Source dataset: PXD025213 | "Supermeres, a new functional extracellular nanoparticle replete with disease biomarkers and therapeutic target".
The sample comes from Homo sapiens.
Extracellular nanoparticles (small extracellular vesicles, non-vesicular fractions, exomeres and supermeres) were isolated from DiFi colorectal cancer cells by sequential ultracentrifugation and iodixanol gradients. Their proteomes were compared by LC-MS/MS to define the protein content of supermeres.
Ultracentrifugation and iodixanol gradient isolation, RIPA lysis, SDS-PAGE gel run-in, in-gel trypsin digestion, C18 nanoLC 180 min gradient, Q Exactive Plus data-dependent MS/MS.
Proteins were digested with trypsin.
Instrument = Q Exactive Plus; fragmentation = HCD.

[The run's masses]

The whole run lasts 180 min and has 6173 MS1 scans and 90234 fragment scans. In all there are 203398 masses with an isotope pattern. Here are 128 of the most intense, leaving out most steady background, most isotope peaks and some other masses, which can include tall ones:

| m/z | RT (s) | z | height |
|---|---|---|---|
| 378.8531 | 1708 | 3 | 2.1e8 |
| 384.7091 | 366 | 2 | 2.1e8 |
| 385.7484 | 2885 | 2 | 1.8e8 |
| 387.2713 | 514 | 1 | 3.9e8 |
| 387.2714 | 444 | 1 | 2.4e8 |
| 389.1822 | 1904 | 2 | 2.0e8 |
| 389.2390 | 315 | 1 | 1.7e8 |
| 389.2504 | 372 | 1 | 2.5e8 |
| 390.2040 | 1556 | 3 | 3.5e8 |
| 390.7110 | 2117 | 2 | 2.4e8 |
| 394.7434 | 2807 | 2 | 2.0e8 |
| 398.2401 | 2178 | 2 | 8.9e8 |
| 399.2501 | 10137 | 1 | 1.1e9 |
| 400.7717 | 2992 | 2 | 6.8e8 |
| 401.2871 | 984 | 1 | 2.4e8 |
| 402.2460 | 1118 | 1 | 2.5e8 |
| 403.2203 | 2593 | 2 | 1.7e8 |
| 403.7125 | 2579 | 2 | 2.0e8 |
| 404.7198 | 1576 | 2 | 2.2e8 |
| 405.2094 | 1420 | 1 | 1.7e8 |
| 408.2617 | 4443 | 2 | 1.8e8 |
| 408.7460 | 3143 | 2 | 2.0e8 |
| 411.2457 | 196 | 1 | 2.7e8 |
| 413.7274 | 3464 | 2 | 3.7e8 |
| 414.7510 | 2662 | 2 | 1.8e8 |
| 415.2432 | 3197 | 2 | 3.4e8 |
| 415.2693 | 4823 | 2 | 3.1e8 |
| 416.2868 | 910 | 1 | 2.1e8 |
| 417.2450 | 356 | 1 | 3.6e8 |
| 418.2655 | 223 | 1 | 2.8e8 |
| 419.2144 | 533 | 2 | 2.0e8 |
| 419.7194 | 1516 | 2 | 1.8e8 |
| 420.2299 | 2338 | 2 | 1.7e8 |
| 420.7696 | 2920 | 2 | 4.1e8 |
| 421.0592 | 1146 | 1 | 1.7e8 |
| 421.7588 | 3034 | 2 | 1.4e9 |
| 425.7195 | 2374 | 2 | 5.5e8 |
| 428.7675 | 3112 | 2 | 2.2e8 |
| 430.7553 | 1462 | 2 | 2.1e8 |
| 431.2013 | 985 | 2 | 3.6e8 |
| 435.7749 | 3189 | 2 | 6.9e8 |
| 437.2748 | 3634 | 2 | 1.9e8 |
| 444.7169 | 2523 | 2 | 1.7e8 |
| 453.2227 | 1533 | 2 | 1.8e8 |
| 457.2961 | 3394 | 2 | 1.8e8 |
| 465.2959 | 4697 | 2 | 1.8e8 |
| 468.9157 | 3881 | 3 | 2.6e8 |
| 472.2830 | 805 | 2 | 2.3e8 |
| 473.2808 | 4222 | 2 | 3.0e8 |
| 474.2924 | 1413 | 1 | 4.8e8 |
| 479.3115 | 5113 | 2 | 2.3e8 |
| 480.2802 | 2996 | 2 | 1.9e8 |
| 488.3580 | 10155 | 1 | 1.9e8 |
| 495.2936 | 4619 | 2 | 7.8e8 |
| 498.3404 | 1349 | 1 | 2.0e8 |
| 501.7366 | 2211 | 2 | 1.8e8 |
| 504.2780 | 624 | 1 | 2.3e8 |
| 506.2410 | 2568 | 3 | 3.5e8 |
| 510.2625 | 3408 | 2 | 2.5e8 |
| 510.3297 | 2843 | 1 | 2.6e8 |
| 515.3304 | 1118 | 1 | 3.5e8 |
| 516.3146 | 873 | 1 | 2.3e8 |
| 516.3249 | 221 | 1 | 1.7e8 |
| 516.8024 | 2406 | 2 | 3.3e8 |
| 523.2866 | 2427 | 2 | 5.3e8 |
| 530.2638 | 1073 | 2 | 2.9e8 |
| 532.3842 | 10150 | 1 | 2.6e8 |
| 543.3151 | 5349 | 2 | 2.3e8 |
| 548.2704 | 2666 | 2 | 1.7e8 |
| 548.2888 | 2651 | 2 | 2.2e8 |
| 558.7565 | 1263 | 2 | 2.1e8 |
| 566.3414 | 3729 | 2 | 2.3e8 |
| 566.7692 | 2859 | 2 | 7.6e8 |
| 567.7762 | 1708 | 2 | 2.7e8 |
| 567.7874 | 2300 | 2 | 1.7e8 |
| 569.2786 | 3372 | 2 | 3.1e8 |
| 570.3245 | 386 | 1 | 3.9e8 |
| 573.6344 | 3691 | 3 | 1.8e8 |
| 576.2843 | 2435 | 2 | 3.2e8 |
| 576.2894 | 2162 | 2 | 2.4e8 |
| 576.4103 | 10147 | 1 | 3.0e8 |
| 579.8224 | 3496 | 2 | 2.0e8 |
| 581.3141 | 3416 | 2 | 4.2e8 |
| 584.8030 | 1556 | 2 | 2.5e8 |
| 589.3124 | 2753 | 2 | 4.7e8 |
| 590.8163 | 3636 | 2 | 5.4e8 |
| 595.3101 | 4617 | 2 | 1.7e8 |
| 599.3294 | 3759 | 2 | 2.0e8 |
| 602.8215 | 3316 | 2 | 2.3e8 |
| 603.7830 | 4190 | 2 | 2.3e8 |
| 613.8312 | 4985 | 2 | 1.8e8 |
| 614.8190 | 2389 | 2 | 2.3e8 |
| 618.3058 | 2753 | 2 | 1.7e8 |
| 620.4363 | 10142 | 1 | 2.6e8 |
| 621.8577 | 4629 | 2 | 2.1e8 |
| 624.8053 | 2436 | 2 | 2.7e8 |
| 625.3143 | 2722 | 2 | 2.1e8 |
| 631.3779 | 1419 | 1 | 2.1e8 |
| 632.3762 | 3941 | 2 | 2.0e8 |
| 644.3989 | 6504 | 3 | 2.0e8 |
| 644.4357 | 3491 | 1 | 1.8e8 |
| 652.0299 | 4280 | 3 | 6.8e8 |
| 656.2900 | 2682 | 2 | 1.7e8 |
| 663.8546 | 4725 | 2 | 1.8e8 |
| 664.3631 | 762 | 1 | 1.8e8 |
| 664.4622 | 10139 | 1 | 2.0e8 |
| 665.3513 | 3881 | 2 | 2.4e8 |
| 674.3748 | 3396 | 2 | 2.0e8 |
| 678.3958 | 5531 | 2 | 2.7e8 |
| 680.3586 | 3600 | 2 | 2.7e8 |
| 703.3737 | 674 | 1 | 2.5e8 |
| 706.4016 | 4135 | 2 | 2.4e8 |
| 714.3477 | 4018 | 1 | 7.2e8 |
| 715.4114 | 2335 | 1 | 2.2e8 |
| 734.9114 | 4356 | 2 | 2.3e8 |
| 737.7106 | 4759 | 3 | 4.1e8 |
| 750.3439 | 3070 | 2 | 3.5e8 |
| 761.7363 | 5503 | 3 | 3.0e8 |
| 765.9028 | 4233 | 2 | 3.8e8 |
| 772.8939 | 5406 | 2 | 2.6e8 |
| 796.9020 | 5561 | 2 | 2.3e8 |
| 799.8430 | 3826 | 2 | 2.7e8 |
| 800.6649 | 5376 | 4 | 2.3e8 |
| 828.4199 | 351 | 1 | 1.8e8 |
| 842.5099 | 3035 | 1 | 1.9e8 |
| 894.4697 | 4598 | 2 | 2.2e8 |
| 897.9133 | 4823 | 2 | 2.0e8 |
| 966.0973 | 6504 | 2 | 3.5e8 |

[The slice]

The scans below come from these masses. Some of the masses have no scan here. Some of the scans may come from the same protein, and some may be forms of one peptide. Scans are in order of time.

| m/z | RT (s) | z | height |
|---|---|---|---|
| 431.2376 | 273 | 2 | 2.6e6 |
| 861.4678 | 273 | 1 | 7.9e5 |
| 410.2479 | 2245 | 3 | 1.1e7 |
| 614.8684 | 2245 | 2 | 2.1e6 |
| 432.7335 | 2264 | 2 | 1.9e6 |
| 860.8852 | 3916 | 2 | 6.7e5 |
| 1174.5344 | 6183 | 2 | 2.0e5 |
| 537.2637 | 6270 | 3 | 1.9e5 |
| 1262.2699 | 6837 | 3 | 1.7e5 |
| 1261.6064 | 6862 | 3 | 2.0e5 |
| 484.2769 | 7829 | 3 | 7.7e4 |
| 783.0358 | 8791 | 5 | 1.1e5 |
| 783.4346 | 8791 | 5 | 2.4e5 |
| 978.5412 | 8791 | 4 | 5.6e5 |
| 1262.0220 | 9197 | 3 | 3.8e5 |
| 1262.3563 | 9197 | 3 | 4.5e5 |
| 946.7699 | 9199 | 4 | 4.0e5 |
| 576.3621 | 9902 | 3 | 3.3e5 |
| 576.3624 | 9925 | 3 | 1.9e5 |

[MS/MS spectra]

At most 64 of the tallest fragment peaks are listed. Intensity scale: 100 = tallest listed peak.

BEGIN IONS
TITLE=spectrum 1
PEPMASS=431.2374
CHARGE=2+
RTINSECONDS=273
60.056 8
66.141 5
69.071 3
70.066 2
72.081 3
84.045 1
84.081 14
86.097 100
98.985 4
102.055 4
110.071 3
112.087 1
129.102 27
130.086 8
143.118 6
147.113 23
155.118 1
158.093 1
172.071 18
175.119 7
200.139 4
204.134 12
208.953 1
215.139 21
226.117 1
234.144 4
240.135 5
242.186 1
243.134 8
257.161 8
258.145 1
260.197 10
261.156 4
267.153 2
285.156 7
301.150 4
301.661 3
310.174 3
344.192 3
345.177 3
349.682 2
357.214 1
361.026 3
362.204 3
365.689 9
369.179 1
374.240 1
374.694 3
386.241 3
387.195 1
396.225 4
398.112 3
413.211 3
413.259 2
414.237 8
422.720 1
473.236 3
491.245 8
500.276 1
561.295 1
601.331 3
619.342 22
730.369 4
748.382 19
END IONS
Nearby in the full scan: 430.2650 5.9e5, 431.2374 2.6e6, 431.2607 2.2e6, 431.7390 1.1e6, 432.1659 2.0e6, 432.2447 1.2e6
Annotated peaks:
- 84.045: immonium E-18
- 84.081: immonium K-17
- 86.097: immonium L/I
- 102.055: immonium E
- 129.102: y1-18
- 130.086: y1-17
- 147.113: y1
- 215.139: a2
- 234.144: y2
- 240.135: internal EK-18
- 243.134: b2
- 258.145: internal EK
- 301.661: y5-17(2+)
- 310.174: y5(2+)
- 344.192: y3-18
- 345.177: y3-17
- 362.204: y3
- 365.689: y6-18(2+)
- 374.694: y6(2+)
- 422.720: precursor-17(2+)
- 473.236: y4-18
- 491.245: y4
- 500.276: b4
- 601.331: y5-18
- 619.342: y5
- 730.369: y6-18
- 748.382: y6
Interpretation: IEKEQSK
Reliability: almost certain, 99%
From: Heterogeneous nuclear ribonucleoproteins C1/C2 (HNRNPC, P07910) (or a close relative)

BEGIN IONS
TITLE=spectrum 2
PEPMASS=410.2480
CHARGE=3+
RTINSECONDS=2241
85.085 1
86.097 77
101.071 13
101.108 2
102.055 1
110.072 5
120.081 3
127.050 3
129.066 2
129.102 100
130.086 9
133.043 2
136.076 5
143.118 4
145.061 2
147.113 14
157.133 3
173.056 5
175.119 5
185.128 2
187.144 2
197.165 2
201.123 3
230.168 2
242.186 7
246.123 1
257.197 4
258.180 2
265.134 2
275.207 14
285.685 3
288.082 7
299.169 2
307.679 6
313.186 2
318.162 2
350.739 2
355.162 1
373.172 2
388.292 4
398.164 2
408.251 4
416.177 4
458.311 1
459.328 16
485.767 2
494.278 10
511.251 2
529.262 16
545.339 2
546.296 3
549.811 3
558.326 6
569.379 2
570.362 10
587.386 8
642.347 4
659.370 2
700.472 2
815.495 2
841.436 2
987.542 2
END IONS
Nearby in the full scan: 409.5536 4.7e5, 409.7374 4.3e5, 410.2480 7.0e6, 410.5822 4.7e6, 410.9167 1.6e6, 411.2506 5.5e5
Annotated peaks:
- 86.097: immonium L/I
- 101.071: immonium Q
- 101.108: immonium K
- 129.102: y1-18
- 130.086: y1-17
- 145.061: internal GD-28
- 147.113: y1
- 157.133: internal AI-28
- 173.056: internal GD
- 185.128: internal AI
- 230.168: y4(2+)
- 242.186: b2
- 257.197: y2-18
- 258.180: y2-17
- 265.134: b5(2+)
- 275.207: y2
- 285.685: y5-17(2+)
- 288.082: internal GDD
- 313.186: internal LQA
- 350.739: y6(2+)
- 388.292: y3
- 408.251: y7(2+)
- 416.177: internal KGDD
- 459.328: y4
- 485.767: y9-17(2+)
- 494.278: y9(2+)
- 511.251: b5-18
- 529.262: b5
- 549.811: y10-17(2+)
- 558.326: y10(2+)
- 570.362: y5-17
- 587.386: y5
- 642.347: b6
- 700.472: y6
- 815.495: y7
- 841.436: b8
- 987.542: y9
Interpretation: LKGDDLQAIKK
Reliability: almost certain, 99%
From: Heterogeneous nuclear ribonucleoproteins C1/C2 (HNRNPC, P07910)

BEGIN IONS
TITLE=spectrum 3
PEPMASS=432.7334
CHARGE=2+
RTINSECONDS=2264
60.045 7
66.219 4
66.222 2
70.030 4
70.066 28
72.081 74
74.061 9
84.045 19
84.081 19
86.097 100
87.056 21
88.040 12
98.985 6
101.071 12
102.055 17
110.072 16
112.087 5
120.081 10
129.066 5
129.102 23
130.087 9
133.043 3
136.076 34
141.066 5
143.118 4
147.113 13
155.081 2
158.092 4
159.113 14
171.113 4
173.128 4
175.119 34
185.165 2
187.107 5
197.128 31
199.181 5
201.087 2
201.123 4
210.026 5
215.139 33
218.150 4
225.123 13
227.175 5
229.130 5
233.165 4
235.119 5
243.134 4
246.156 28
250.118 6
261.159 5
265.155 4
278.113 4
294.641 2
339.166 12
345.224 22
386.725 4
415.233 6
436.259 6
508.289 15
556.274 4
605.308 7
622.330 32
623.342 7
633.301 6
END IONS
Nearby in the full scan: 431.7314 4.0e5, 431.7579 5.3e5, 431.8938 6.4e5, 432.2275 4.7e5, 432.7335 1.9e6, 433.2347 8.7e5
Annotated peaks:
- 72.081: immonium V
- 84.045: immonium E-18
- 86.097: immonium L/I
- 87.056: immonium N
- 102.055: a1
- 112.087: immonium R-17
- 136.076: immonium Y
- 143.118: internal VA-28
- 158.092: y1-17
- 171.113: internal VA
- 175.119: y1
- 215.139: a2
- 225.123: b2-18
- 229.130: y2-17
- 243.134: b2
- 246.156: y2
- 250.118: internal NY-28
- 278.113: internal NY
- 339.166: b3-18
- 345.224: y3
- 508.289: y4
- 605.308: y5-17
- 622.330: y5
Interpretation: ELNYVAR
Reliability: almost certain, 99%
From: Bis(5'-nucleosyl)-tetraphosphatase [asymmetrical] (NUDT2, P50583)

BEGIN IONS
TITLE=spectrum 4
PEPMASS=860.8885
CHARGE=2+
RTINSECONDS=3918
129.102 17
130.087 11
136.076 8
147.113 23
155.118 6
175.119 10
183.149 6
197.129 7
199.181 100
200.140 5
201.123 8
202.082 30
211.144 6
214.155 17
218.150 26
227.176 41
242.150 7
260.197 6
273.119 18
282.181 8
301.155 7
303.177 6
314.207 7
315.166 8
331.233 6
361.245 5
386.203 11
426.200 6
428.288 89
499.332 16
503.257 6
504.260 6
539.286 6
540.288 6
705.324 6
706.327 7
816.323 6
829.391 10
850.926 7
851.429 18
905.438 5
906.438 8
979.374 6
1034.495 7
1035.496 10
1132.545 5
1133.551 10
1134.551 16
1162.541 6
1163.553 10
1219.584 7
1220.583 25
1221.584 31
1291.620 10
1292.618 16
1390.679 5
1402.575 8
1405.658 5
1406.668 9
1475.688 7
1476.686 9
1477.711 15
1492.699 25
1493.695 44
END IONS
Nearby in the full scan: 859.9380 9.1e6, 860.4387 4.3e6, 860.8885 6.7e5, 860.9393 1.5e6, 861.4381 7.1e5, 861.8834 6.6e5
Annotated peaks:
- 129.102: y1-18
- 130.087: y1-17
- 136.076: immonium Y
- 147.113: y1
- 260.197: y2
- 361.245: y3
- 386.203: b4
- 426.200: b5-17
- 816.323: y7
- 905.438: b9
Interpretation: ASLNGADIYSGC(cam)C(triox)TLK
Reliability: about even, 40%
From: Heterogeneous nuclear ribonucleoprotein L (HNRNPL, P14866), if the peptide is right

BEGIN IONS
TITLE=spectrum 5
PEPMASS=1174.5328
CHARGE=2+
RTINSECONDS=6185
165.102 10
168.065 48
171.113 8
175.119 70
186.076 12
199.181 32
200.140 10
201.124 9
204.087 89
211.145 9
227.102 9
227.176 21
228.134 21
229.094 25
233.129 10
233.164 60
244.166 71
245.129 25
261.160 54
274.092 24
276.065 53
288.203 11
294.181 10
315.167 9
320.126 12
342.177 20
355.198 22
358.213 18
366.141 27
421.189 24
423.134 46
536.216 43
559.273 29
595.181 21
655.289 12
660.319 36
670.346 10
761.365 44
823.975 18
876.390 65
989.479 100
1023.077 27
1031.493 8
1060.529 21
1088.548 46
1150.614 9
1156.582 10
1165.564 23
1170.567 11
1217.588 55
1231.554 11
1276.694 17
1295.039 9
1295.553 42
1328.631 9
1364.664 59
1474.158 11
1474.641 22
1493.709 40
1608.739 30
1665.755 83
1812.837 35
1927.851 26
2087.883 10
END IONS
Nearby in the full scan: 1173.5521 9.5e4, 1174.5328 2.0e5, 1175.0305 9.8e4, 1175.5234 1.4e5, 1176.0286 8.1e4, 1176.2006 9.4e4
Annotated peaks:
- 227.102: internal EP
- 233.164: a2
- 244.166: y2
- 261.160: b2
- 276.065: internal C(cam)D
- 320.126: internal DFG
- 355.198: y3-18
- 421.189: b3
- 423.134: internal FC(cam)D
- 536.216: b4
- 559.273: y5
- 660.319: y6
- 761.365: y7
- 876.390: y8
- 989.479: y9
- 1088.548: y10
- 1217.588: y11
- 1364.664: y12
- 1493.709: y13
- 1608.739: y14
- 1665.755: y15
- 1812.837: y16
- 1927.851: y17
- 2087.883: y18
Interpretation: LFC(cam)DFGDEFEVLDTTGEEPK
Reliability: highly likely, 90%
From: Ubiquitin-like modifier-activating enzyme 6 (UBA6, A0AVT1)

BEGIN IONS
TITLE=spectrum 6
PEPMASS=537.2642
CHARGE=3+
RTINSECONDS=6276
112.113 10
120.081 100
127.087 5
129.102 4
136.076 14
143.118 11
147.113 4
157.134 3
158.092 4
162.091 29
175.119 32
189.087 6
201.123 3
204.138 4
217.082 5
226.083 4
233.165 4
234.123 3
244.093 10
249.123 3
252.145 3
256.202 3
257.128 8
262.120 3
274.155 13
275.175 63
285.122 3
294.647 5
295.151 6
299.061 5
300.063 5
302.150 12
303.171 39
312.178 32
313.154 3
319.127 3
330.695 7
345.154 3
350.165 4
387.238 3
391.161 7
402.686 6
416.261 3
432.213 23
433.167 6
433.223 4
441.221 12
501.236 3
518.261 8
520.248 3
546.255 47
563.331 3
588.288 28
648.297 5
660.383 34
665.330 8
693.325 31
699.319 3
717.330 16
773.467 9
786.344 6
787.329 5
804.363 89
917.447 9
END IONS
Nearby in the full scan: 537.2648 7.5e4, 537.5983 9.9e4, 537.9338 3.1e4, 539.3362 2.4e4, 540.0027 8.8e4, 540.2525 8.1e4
Annotated peaks:
- 112.113: a1
- 120.081: immonium F
- 136.076: immonium Y
- 158.092: y1-17
- 175.119: y1
- 189.087: internal SE-28
- 201.123: internal IS
- 217.082: internal SE
- 226.083: internal EN-18
- 234.123: internal NF-28
- 244.093: internal EN
- 262.120: internal NF
- 275.175: a2
- 294.647: y4(2+)
- 295.151: y2-17
- 303.171: b2
- 312.178: y2
- 350.165: y5-18(2+)
- 391.161: internal ENF
- 402.686: y6(2+)
- 432.213: b3
- 441.221: y3
- 518.261: a4
- 546.255: b4
- 588.288: y4
- 665.330: a5
- 693.325: b5
- 699.319: y5-18
- 717.330: y5
- 787.329: y6-17
- 804.363: y6
- 917.447: y7
Interpretation: (+26)-LYENFISEFEHR
Reliability: highly likely, 90%
From: 26S proteasome non-ATPase regulatory subunit 13 (PSMD13, Q9UNM6)

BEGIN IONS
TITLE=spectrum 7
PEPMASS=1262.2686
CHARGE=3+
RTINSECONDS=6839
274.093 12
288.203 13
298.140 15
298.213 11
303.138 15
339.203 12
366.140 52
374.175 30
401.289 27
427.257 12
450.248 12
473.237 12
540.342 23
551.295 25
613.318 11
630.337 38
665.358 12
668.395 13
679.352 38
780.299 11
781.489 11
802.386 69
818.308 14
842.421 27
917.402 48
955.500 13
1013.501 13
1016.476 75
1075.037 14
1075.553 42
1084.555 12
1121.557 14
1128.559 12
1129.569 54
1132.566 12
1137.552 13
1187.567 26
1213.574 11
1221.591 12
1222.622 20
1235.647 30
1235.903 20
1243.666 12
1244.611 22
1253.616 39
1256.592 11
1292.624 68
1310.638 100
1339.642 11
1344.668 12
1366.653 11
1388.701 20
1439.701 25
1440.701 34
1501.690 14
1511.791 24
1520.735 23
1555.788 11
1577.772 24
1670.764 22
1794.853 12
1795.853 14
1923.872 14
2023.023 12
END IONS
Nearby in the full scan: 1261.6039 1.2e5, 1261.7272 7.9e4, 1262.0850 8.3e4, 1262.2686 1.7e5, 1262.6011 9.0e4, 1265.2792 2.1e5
Annotated peaks:
- 298.140: internal PAE
- 339.203: internal PLQ
- 473.237: b5
- 630.337: y6
- 665.358: b7-18
- 802.386: y8
- 917.402: y9
- 1016.476: y10
- 1129.569: y11
- 1187.567: b11
- 1292.624: y12
- 1388.701: y13-17
- 1520.735: y14
- 1577.772: y15
Interpretation: GTSLNPLQFDNPAELYVEDTGDIYIVDGDGGLNNR as its M+3 isotope
Reliability: highly likely, 85%
From: NHL repeat-containing protein 3 (NHLRC3, Q5JS37)

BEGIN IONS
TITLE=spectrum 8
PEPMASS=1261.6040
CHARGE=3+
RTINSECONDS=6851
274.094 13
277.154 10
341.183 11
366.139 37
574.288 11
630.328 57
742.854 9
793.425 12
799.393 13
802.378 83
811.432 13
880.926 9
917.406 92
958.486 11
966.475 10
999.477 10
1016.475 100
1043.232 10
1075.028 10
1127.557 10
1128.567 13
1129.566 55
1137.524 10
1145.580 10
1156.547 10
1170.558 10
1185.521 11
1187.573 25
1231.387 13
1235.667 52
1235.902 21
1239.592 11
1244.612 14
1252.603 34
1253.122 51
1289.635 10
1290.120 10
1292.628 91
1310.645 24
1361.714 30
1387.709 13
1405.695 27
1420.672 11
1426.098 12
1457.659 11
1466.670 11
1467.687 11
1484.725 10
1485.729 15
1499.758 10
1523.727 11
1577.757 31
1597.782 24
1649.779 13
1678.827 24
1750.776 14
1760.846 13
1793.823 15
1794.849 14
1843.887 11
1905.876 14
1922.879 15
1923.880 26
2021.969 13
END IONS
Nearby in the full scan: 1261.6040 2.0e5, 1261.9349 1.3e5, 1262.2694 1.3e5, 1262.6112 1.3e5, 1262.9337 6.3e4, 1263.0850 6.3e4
Annotated peaks:
- 277.154: internal LY
- 341.183: b4-18
- 574.288: internal PAELY
- 630.328: y6
- 793.425: b8-18
- 802.378: y8
- 811.432: b8
- 917.406: y9
- 958.486: b9
- 1016.475: y10
- 1129.566: y11
- 1170.558: b11-17
- 1187.573: b11
- 1292.628: y12
- 1387.709: y13-18
- 1405.695: y13
- 1466.670: b14-18
- 1467.687: b14-17
- 1484.725: b14
- 1485.729: b14 13C
- 1577.757: y15
- 1597.782: b15
- 1678.827: y16
- 1760.846: b16
- 1793.823: y17
- 1905.876: y18-17
- 1922.879: y18
- 1923.880: y18 13C
- 2021.969: y19
Interpretation: GTSLNPLQFDNPAELYVEDTGDIYIVDGDGGLNNR as its M+1 isotope
Reliability: almost certain, 99%
From: NHL repeat-containing protein 3 (NHLRC3, Q5JS37)

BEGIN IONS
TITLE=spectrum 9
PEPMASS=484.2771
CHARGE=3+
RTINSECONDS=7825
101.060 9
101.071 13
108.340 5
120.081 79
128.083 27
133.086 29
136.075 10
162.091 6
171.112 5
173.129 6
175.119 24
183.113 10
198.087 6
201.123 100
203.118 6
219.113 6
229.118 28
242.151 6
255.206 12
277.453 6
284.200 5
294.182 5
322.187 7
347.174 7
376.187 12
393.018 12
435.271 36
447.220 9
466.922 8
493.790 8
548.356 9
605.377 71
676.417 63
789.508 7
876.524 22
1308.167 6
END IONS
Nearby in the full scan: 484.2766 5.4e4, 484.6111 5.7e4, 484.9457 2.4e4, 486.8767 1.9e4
Annotated peaks:
- 101.071: immonium Q
- 120.081: immonium F
- 171.112: internal GL
- 175.119: y1
- 201.123: a2
- 219.113: internal FA
- 229.118: b2
- 242.151: internal LAG
- 322.187: y2
- 347.174: internal FAQ
- 376.187: b3
- 435.271: y3
- 447.220: b4
- 493.790: y9-18(2+)
- 548.356: y4
- 605.377: y5
- 676.417: y6
- 876.524: y8
Interpretation: DLFAQSLAGLLFR
Reliability: almost certain, 99%
From: Ral GTPase-activating protein subunit alpha-2 (RALGAPA2, Q2PPJ7)

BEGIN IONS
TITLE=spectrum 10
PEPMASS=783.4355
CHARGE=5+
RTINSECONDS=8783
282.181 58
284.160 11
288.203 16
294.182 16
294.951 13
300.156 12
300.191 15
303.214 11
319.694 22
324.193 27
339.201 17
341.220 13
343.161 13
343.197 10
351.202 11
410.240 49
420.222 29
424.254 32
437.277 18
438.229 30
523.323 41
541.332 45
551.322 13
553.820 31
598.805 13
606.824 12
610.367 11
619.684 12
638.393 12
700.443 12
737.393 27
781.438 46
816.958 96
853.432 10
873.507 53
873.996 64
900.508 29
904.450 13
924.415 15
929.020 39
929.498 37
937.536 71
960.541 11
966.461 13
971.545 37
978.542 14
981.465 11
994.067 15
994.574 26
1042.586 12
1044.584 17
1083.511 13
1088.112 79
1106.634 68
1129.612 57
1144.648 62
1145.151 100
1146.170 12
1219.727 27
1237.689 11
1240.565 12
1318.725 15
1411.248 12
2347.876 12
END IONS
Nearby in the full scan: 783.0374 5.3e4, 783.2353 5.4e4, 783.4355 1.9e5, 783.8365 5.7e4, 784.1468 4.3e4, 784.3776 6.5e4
Annotated peaks:
- 282.181: b3-18
- 294.182: internal PPV
- 300.156: internal IGE
- 300.191: b3
- 303.214: y2
- 339.201: internal VAAP
- 341.220: internal QVL
- 343.161: internal DQV
- 343.197: internal TIQ
- 351.202: internal PPVG
- 523.323: b6-18
- 541.332: b6
- 551.322: internal PPVGSI
- 553.820: y9(2+)
- 610.367: y10(2+)
- 638.393: b7
- 781.438: y13(2+)
- 816.958: y14(2+)
- 873.507: y15(2+)
- 929.020: y16-17(2+)
- 937.536: y16(2+)
- 960.541: b11-18
- 978.542: y26(3+)
- 994.067: y17(2+)
- 994.574: y17(2+) 13C
- 1044.584: y18(2+)
- 1088.112: y19(2+)
- 1106.634: y9
- 1144.648: y20(2+)
- 1145.151: y20(2+) 13C
- 1219.727: y10
- 1237.689: y22(2+)
Interpretation: LSVVAAPPVGSIGEC(cam)SVISTIQLADQVLPHLLEVDRK as its M+2 isotope
Reliability: highly likely, 90%
From: NHL repeat-containing protein 3 (NHLRC3, Q5JS37)

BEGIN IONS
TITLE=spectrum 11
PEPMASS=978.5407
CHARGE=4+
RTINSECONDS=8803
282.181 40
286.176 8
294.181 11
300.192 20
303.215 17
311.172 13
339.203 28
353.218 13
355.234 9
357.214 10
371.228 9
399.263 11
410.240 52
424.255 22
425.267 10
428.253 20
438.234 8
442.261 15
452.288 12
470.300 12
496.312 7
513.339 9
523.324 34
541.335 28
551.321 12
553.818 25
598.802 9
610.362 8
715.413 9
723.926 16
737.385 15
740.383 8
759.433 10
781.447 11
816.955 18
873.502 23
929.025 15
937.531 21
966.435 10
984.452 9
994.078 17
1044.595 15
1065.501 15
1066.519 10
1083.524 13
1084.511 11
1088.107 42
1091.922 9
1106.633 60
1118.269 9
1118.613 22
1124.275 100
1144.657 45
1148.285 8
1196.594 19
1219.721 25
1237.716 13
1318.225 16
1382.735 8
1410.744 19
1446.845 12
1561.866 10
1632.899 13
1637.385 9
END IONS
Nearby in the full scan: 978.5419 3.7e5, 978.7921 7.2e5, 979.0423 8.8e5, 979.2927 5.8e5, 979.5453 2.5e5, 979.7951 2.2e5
Annotated peaks:
- 282.181: b3-18
- 286.176: internal SVV
- 294.181: internal PPV
- 300.192: b3
- 303.215: y2
- 339.203: internal VAAP
- 355.234: internal IQL
- 357.214: internal SVVA
- 399.263: b4
- 428.253: y7-17(2+)
- 438.234: internal PPVGS
- 452.288: b5-18
- 470.300: b5
- 513.339: a6
- 523.324: b6-18
- 541.335: b6
- 551.321: internal PPVGSI
- 553.818: y9(2+)
- 610.362: y10(2+)
- 715.413: y12-17(2+)
- 723.926: y12(2+)
- 759.433: y6
- 781.447: y13(2+)
- 816.955: y14(2+)
- 873.502: y15(2+)
- 929.025: y16-17(2+)
- 937.531: y16(2+)
- 994.078: y17(2+)
- 1044.595: y18(2+)
- 1088.107: y19(2+)
- 1091.922: y30(3+)
- 1106.633: y9
- 1124.275: y31(3+)
- 1144.657: y20(2+)
- 1219.721: y10
- 1237.716: y22(2+)
- 1410.744: y25(2+)
- 1446.845: y12
- 1561.866: y13
- 1632.899: y14
- 1637.385: y30(2+)
Interpretation: LSVVAAPPVGSIGEC(cam)SVISTIQLADQVLPHLLEVDRK
Reliability: almost certain, 99%
From: NHL repeat-containing protein 3 (NHLRC3, Q5JS37)

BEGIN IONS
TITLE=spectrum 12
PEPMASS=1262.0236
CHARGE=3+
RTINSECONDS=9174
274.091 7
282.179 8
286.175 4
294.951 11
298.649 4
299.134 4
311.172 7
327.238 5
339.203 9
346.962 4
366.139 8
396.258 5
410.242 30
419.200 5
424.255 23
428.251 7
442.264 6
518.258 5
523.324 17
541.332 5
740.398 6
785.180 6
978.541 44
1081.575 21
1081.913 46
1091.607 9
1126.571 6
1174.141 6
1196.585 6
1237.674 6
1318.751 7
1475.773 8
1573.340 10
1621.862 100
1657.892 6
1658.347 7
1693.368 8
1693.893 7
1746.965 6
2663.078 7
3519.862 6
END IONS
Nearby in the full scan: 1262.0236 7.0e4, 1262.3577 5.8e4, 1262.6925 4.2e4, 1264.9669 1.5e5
Annotated peaks:
- 282.179: b3-18
- 286.175: internal SVV
- 339.203: internal VAAP
- 518.258: y4
- 523.324: b6-18
- 541.332: b6
- 978.541: y8
- 1318.751: y11
- 1573.340: y29(2+)
- 1621.862: y30(2+)
Interpretation: LSVVAAPPVGSIGEC(cam)SVISTIQLADQVLPHLLEVDR as its M+1 isotope
Reliability: about even, 55%
From: NHL repeat-containing protein 3 (NHLRC3, Q5JS37), if the peptide is right

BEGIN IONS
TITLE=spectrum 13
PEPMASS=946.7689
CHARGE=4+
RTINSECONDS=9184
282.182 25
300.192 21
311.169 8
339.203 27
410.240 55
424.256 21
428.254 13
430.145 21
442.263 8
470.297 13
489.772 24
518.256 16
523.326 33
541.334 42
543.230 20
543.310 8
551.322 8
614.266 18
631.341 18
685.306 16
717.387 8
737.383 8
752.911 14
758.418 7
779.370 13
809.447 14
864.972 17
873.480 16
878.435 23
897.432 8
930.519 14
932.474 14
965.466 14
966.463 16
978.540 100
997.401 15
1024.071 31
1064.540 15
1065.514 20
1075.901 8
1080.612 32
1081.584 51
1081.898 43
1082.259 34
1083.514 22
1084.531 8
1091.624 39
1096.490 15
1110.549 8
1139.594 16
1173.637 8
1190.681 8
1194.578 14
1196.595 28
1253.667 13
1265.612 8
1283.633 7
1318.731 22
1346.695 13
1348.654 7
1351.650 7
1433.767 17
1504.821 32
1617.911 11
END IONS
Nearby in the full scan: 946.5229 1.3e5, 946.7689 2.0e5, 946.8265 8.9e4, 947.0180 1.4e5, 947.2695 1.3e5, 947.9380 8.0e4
Annotated peaks:
- 282.182: b3-18
- 300.192: b3
- 339.203: internal VAAP
- 470.297: b5
- 489.772: y8(2+)
- 518.256: y4
- 523.326: b6-18
- 541.334: b6
- 551.322: internal PPVGSI
- 631.341: y5
- 717.387: y12(2+)
- 752.911: y13(2+)
- 809.447: y14(2+)
- 864.972: y15-17(2+)
- 873.480: y15(2+)
- 978.540: y8
- 1024.071: y18(2+)
- 1080.612: y19(2+)
- 1081.584: y30(3+)
- 1091.624: b12
- 1173.637: y21(2+)
- 1190.681: y10
- 1253.667: y22(2+)
- 1318.731: y11
- 1346.695: y24(2+)
- 1433.767: y12
- 1504.821: y13
- 1617.911: y14
Interpretation: LSVVAAPPVGSIGEC(cam)SVISTIQLADQVLPHLLEVDR as its M+1 isotope
Reliability: highly likely, 90%
From: NHL repeat-containing protein 3 (NHLRC3, Q5JS37)

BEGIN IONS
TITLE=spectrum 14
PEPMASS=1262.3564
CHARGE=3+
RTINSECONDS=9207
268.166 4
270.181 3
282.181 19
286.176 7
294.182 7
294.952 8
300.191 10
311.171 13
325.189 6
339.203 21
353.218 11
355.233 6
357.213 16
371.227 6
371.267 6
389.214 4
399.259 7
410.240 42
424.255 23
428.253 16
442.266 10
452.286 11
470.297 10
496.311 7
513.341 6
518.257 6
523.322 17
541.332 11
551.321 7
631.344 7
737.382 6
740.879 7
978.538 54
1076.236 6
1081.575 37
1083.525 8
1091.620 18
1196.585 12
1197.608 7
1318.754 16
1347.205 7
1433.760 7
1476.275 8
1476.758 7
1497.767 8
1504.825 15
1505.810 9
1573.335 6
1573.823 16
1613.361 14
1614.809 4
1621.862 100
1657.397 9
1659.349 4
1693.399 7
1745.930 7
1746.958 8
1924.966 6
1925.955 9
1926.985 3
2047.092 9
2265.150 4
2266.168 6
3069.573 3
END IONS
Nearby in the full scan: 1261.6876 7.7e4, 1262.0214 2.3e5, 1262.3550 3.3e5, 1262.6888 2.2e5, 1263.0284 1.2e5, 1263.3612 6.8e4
Annotated peaks:
- 268.166: internal SVV-18
- 270.181: internal VVA
- 282.181: b3-18
- 286.176: internal SVV
- 294.182: internal PPV
- 300.191: b3
- 339.203: internal VAAP
- 355.233: internal IQL
- 357.213: internal SVVA
- 371.267: a4
- 389.214: y3
- 399.259: b4
- 452.286: b5-18
- 470.297: b5
- 513.341: a6
- 518.257: y4
- 523.322: b6-18
- 541.332: b6
- 551.321: internal PPVGSI
- 631.344: y5
- 978.538: y8
- 1091.620: y9
- 1318.754: y11
- 1433.760: y12
- 1504.825: y13
- 1573.335: y29(2+)
- 1573.823: y29(2+) 13C
- 1613.361: y30-17(2+)
- 1621.862: y30(2+)
- 1657.397: y31(2+)
- 1745.930: y15
- 2047.092: y18
Interpretation: LSVVAAPPVGSIGEC(cam)SVISTIQLADQVLPHLLEVDR as its M+2 isotope
Reliability: highly likely, 90%
From: NHL repeat-containing protein 3 (NHLRC3, Q5JS37)

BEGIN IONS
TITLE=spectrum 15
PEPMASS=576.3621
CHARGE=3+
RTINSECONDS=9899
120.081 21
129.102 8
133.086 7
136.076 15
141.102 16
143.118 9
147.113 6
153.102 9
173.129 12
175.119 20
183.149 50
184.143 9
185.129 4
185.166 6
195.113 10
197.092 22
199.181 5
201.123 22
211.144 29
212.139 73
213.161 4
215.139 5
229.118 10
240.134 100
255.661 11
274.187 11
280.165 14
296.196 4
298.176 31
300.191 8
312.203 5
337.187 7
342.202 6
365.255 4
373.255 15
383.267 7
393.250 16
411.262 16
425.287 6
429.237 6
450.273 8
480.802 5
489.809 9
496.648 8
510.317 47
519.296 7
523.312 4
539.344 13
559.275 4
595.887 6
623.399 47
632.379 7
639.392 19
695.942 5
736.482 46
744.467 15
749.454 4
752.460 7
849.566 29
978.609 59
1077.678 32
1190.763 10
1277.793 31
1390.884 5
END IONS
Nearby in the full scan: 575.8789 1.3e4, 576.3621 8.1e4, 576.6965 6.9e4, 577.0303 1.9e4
Annotated peaks:
- 173.129: internal LS-28
- 175.119: y1
- 183.149: internal PL-28
- 185.166: internal LV-28
- 201.123: internal LS
- 211.144: internal PL
- 212.139: a2
- 213.161: internal LV
- 229.118: internal VE
- 240.134: b2
- 255.661: y4(2+)
- 274.187: y2
- 280.165: internal PLS-18
- 298.176: internal PLS
- 300.191: internal SLV
- 312.203: y5(2+)
- 337.187: b3
- 342.202: internal LVE
- 373.255: y3
- 411.262: internal PLSL
- 425.287: y7(2+)
- 429.237: internal SLVE
- 450.273: b4
- 480.802: y8-18(2+)
- 489.809: y8(2+)
- 496.648: y13(3+)
- 510.317: y4
- 519.296: b5-18
- 539.344: y9(2+)
- 595.887: y10(2+)
- 623.399: y5
- 632.379: b6-18
- 695.942: y12(2+)
- 736.482: y6
- 744.467: y13(2+)
- 749.454: b7
- 849.566: y7
- 978.609: y8
- 1077.678: y9
- 1190.763: y10
- 1277.793: y11
- 1390.884: y12
Interpretation: (+26)-VNPLSLVEIILHVVR
Reliability: more likely than not, 75%
From: 26S proteasome non-ATPase regulatory subunit 13 (PSMD13, Q9UNM6), if the peptide is right

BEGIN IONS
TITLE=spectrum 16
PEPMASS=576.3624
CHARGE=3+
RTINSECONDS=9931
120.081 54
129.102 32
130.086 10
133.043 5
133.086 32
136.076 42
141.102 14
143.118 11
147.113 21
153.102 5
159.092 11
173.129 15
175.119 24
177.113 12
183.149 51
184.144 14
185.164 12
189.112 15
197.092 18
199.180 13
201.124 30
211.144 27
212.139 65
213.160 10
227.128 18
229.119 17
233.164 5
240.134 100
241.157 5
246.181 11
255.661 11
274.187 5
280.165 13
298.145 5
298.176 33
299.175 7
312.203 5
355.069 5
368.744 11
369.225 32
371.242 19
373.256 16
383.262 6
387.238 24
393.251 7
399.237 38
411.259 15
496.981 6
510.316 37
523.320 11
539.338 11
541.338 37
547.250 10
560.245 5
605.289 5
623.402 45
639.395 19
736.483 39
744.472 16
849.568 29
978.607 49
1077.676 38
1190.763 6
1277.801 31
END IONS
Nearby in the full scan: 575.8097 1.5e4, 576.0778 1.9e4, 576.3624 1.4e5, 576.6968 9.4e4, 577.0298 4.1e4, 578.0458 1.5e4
Annotated peaks:
- 173.129: internal LS-28
- 175.119: y1
- 183.149: internal PL-28
- 185.164: internal LV-28
- 201.124: internal LS
- 211.144: internal PL
- 212.139: a2
- 213.160: internal LV
- 229.119: internal VE
- 240.134: b2
- 255.661: y4(2+)
- 274.187: y2
- 280.165: internal PLS-18
- 298.176: internal PLS
- 312.203: y5(2+)
- 368.744: y6(2+)
- 373.256: y3
- 411.259: internal PLSL
- 510.316: y4
- 539.338: y9(2+)
- 623.402: y5
- 639.395: y11(2+)
- 736.483: y6
- 744.472: y13(2+)
- 849.568: y7
- 978.607: y8
- 1077.676: y9
- 1190.763: y10
- 1277.801: y11
Interpretation: (+26)-VNPLSLVEIILHVVR
Reliability: more likely than not, 75%
From: 26S proteasome non-ATPase regulatory subunit 13 (PSMD13, Q9UNM6), if the peptide is right

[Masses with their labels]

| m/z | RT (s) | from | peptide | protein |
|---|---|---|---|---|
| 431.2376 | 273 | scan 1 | IEKEQSK | HNRNPC (or a close relative) |
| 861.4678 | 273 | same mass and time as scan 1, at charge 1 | IEKEQSK | HNRNPC (or a close relative) |
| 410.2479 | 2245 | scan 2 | LKGDDLQAIKK | HNRNPC |
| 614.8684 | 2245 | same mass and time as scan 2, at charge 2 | LKGDDLQAIKK | HNRNPC |
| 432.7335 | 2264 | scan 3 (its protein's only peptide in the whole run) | ELNYVAR | NUDT2 (rests on one peptide) |
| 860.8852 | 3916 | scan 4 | ASLNGADIYSGC(cam)C(triox)TLK (only a guess) | HNRNPL, if the peptide is right |
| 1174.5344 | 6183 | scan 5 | LFC(cam)DFGDEFEVLDTTGEEPK | UBA6 |
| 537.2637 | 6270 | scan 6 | (+26)-LYENFISEFEHR | PSMD13 |
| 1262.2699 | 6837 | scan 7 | GTSLNPLQFDNPAELYVEDTGDIYIVDGDGGLNNR as its M+3 isotope | NHLRC3 |
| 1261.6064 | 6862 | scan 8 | GTSLNPLQFDNPAELYVEDTGDIYIVDGDGGLNNR as its M+1 isotope | NHLRC3 |
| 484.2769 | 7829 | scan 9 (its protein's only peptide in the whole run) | DLFAQSLAGLLFR | RALGAPA2 (rests on one peptide) |
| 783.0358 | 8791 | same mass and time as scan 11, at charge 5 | LSVVAAPPVGSIGEC(cam)SVISTIQLADQVLPHLLEVDRK | NHLRC3 |
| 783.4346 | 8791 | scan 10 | LSVVAAPPVGSIGEC(cam)SVISTIQLADQVLPHLLEVDRK as its M+2 isotope | NHLRC3 |
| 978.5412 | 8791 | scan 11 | LSVVAAPPVGSIGEC(cam)SVISTIQLADQVLPHLLEVDRK | NHLRC3 |
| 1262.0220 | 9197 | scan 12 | LSVVAAPPVGSIGEC(cam)SVISTIQLADQVLPHLLEVDR as its M+1 isotope (uncertain) | NHLRC3, if the peptide is right |
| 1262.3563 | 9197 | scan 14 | LSVVAAPPVGSIGEC(cam)SVISTIQLADQVLPHLLEVDR as its M+2 isotope | NHLRC3 |
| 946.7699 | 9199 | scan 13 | LSVVAAPPVGSIGEC(cam)SVISTIQLADQVLPHLLEVDR as its M+1 isotope | NHLRC3 |
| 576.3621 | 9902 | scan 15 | (+26)-VNPLSLVEIILHVVR (uncertain) | PSMD13, if the peptide is right |
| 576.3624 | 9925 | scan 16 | (+26)-VNPLSLVEIILHVVR (uncertain) | PSMD13, if the peptide is right |

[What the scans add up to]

- Scans 1 and 2: 2 peptides of Heterogeneous nuclear ribonucleoproteins C1/C2 (HNRNPC, P07910). These scans cover residues 188-198 and 217-223 of its 306 residues. 1 of the peptides could also come from a close relative.
- Scans 7, 8, 10, 11, 13 and 14: 3 peptides of NHL repeat-containing protein 3 (NHLRC3, Q5JS37). These scans cover residues 155-189 and 282-318 of its 347 residues. Scan 12 may belong here too.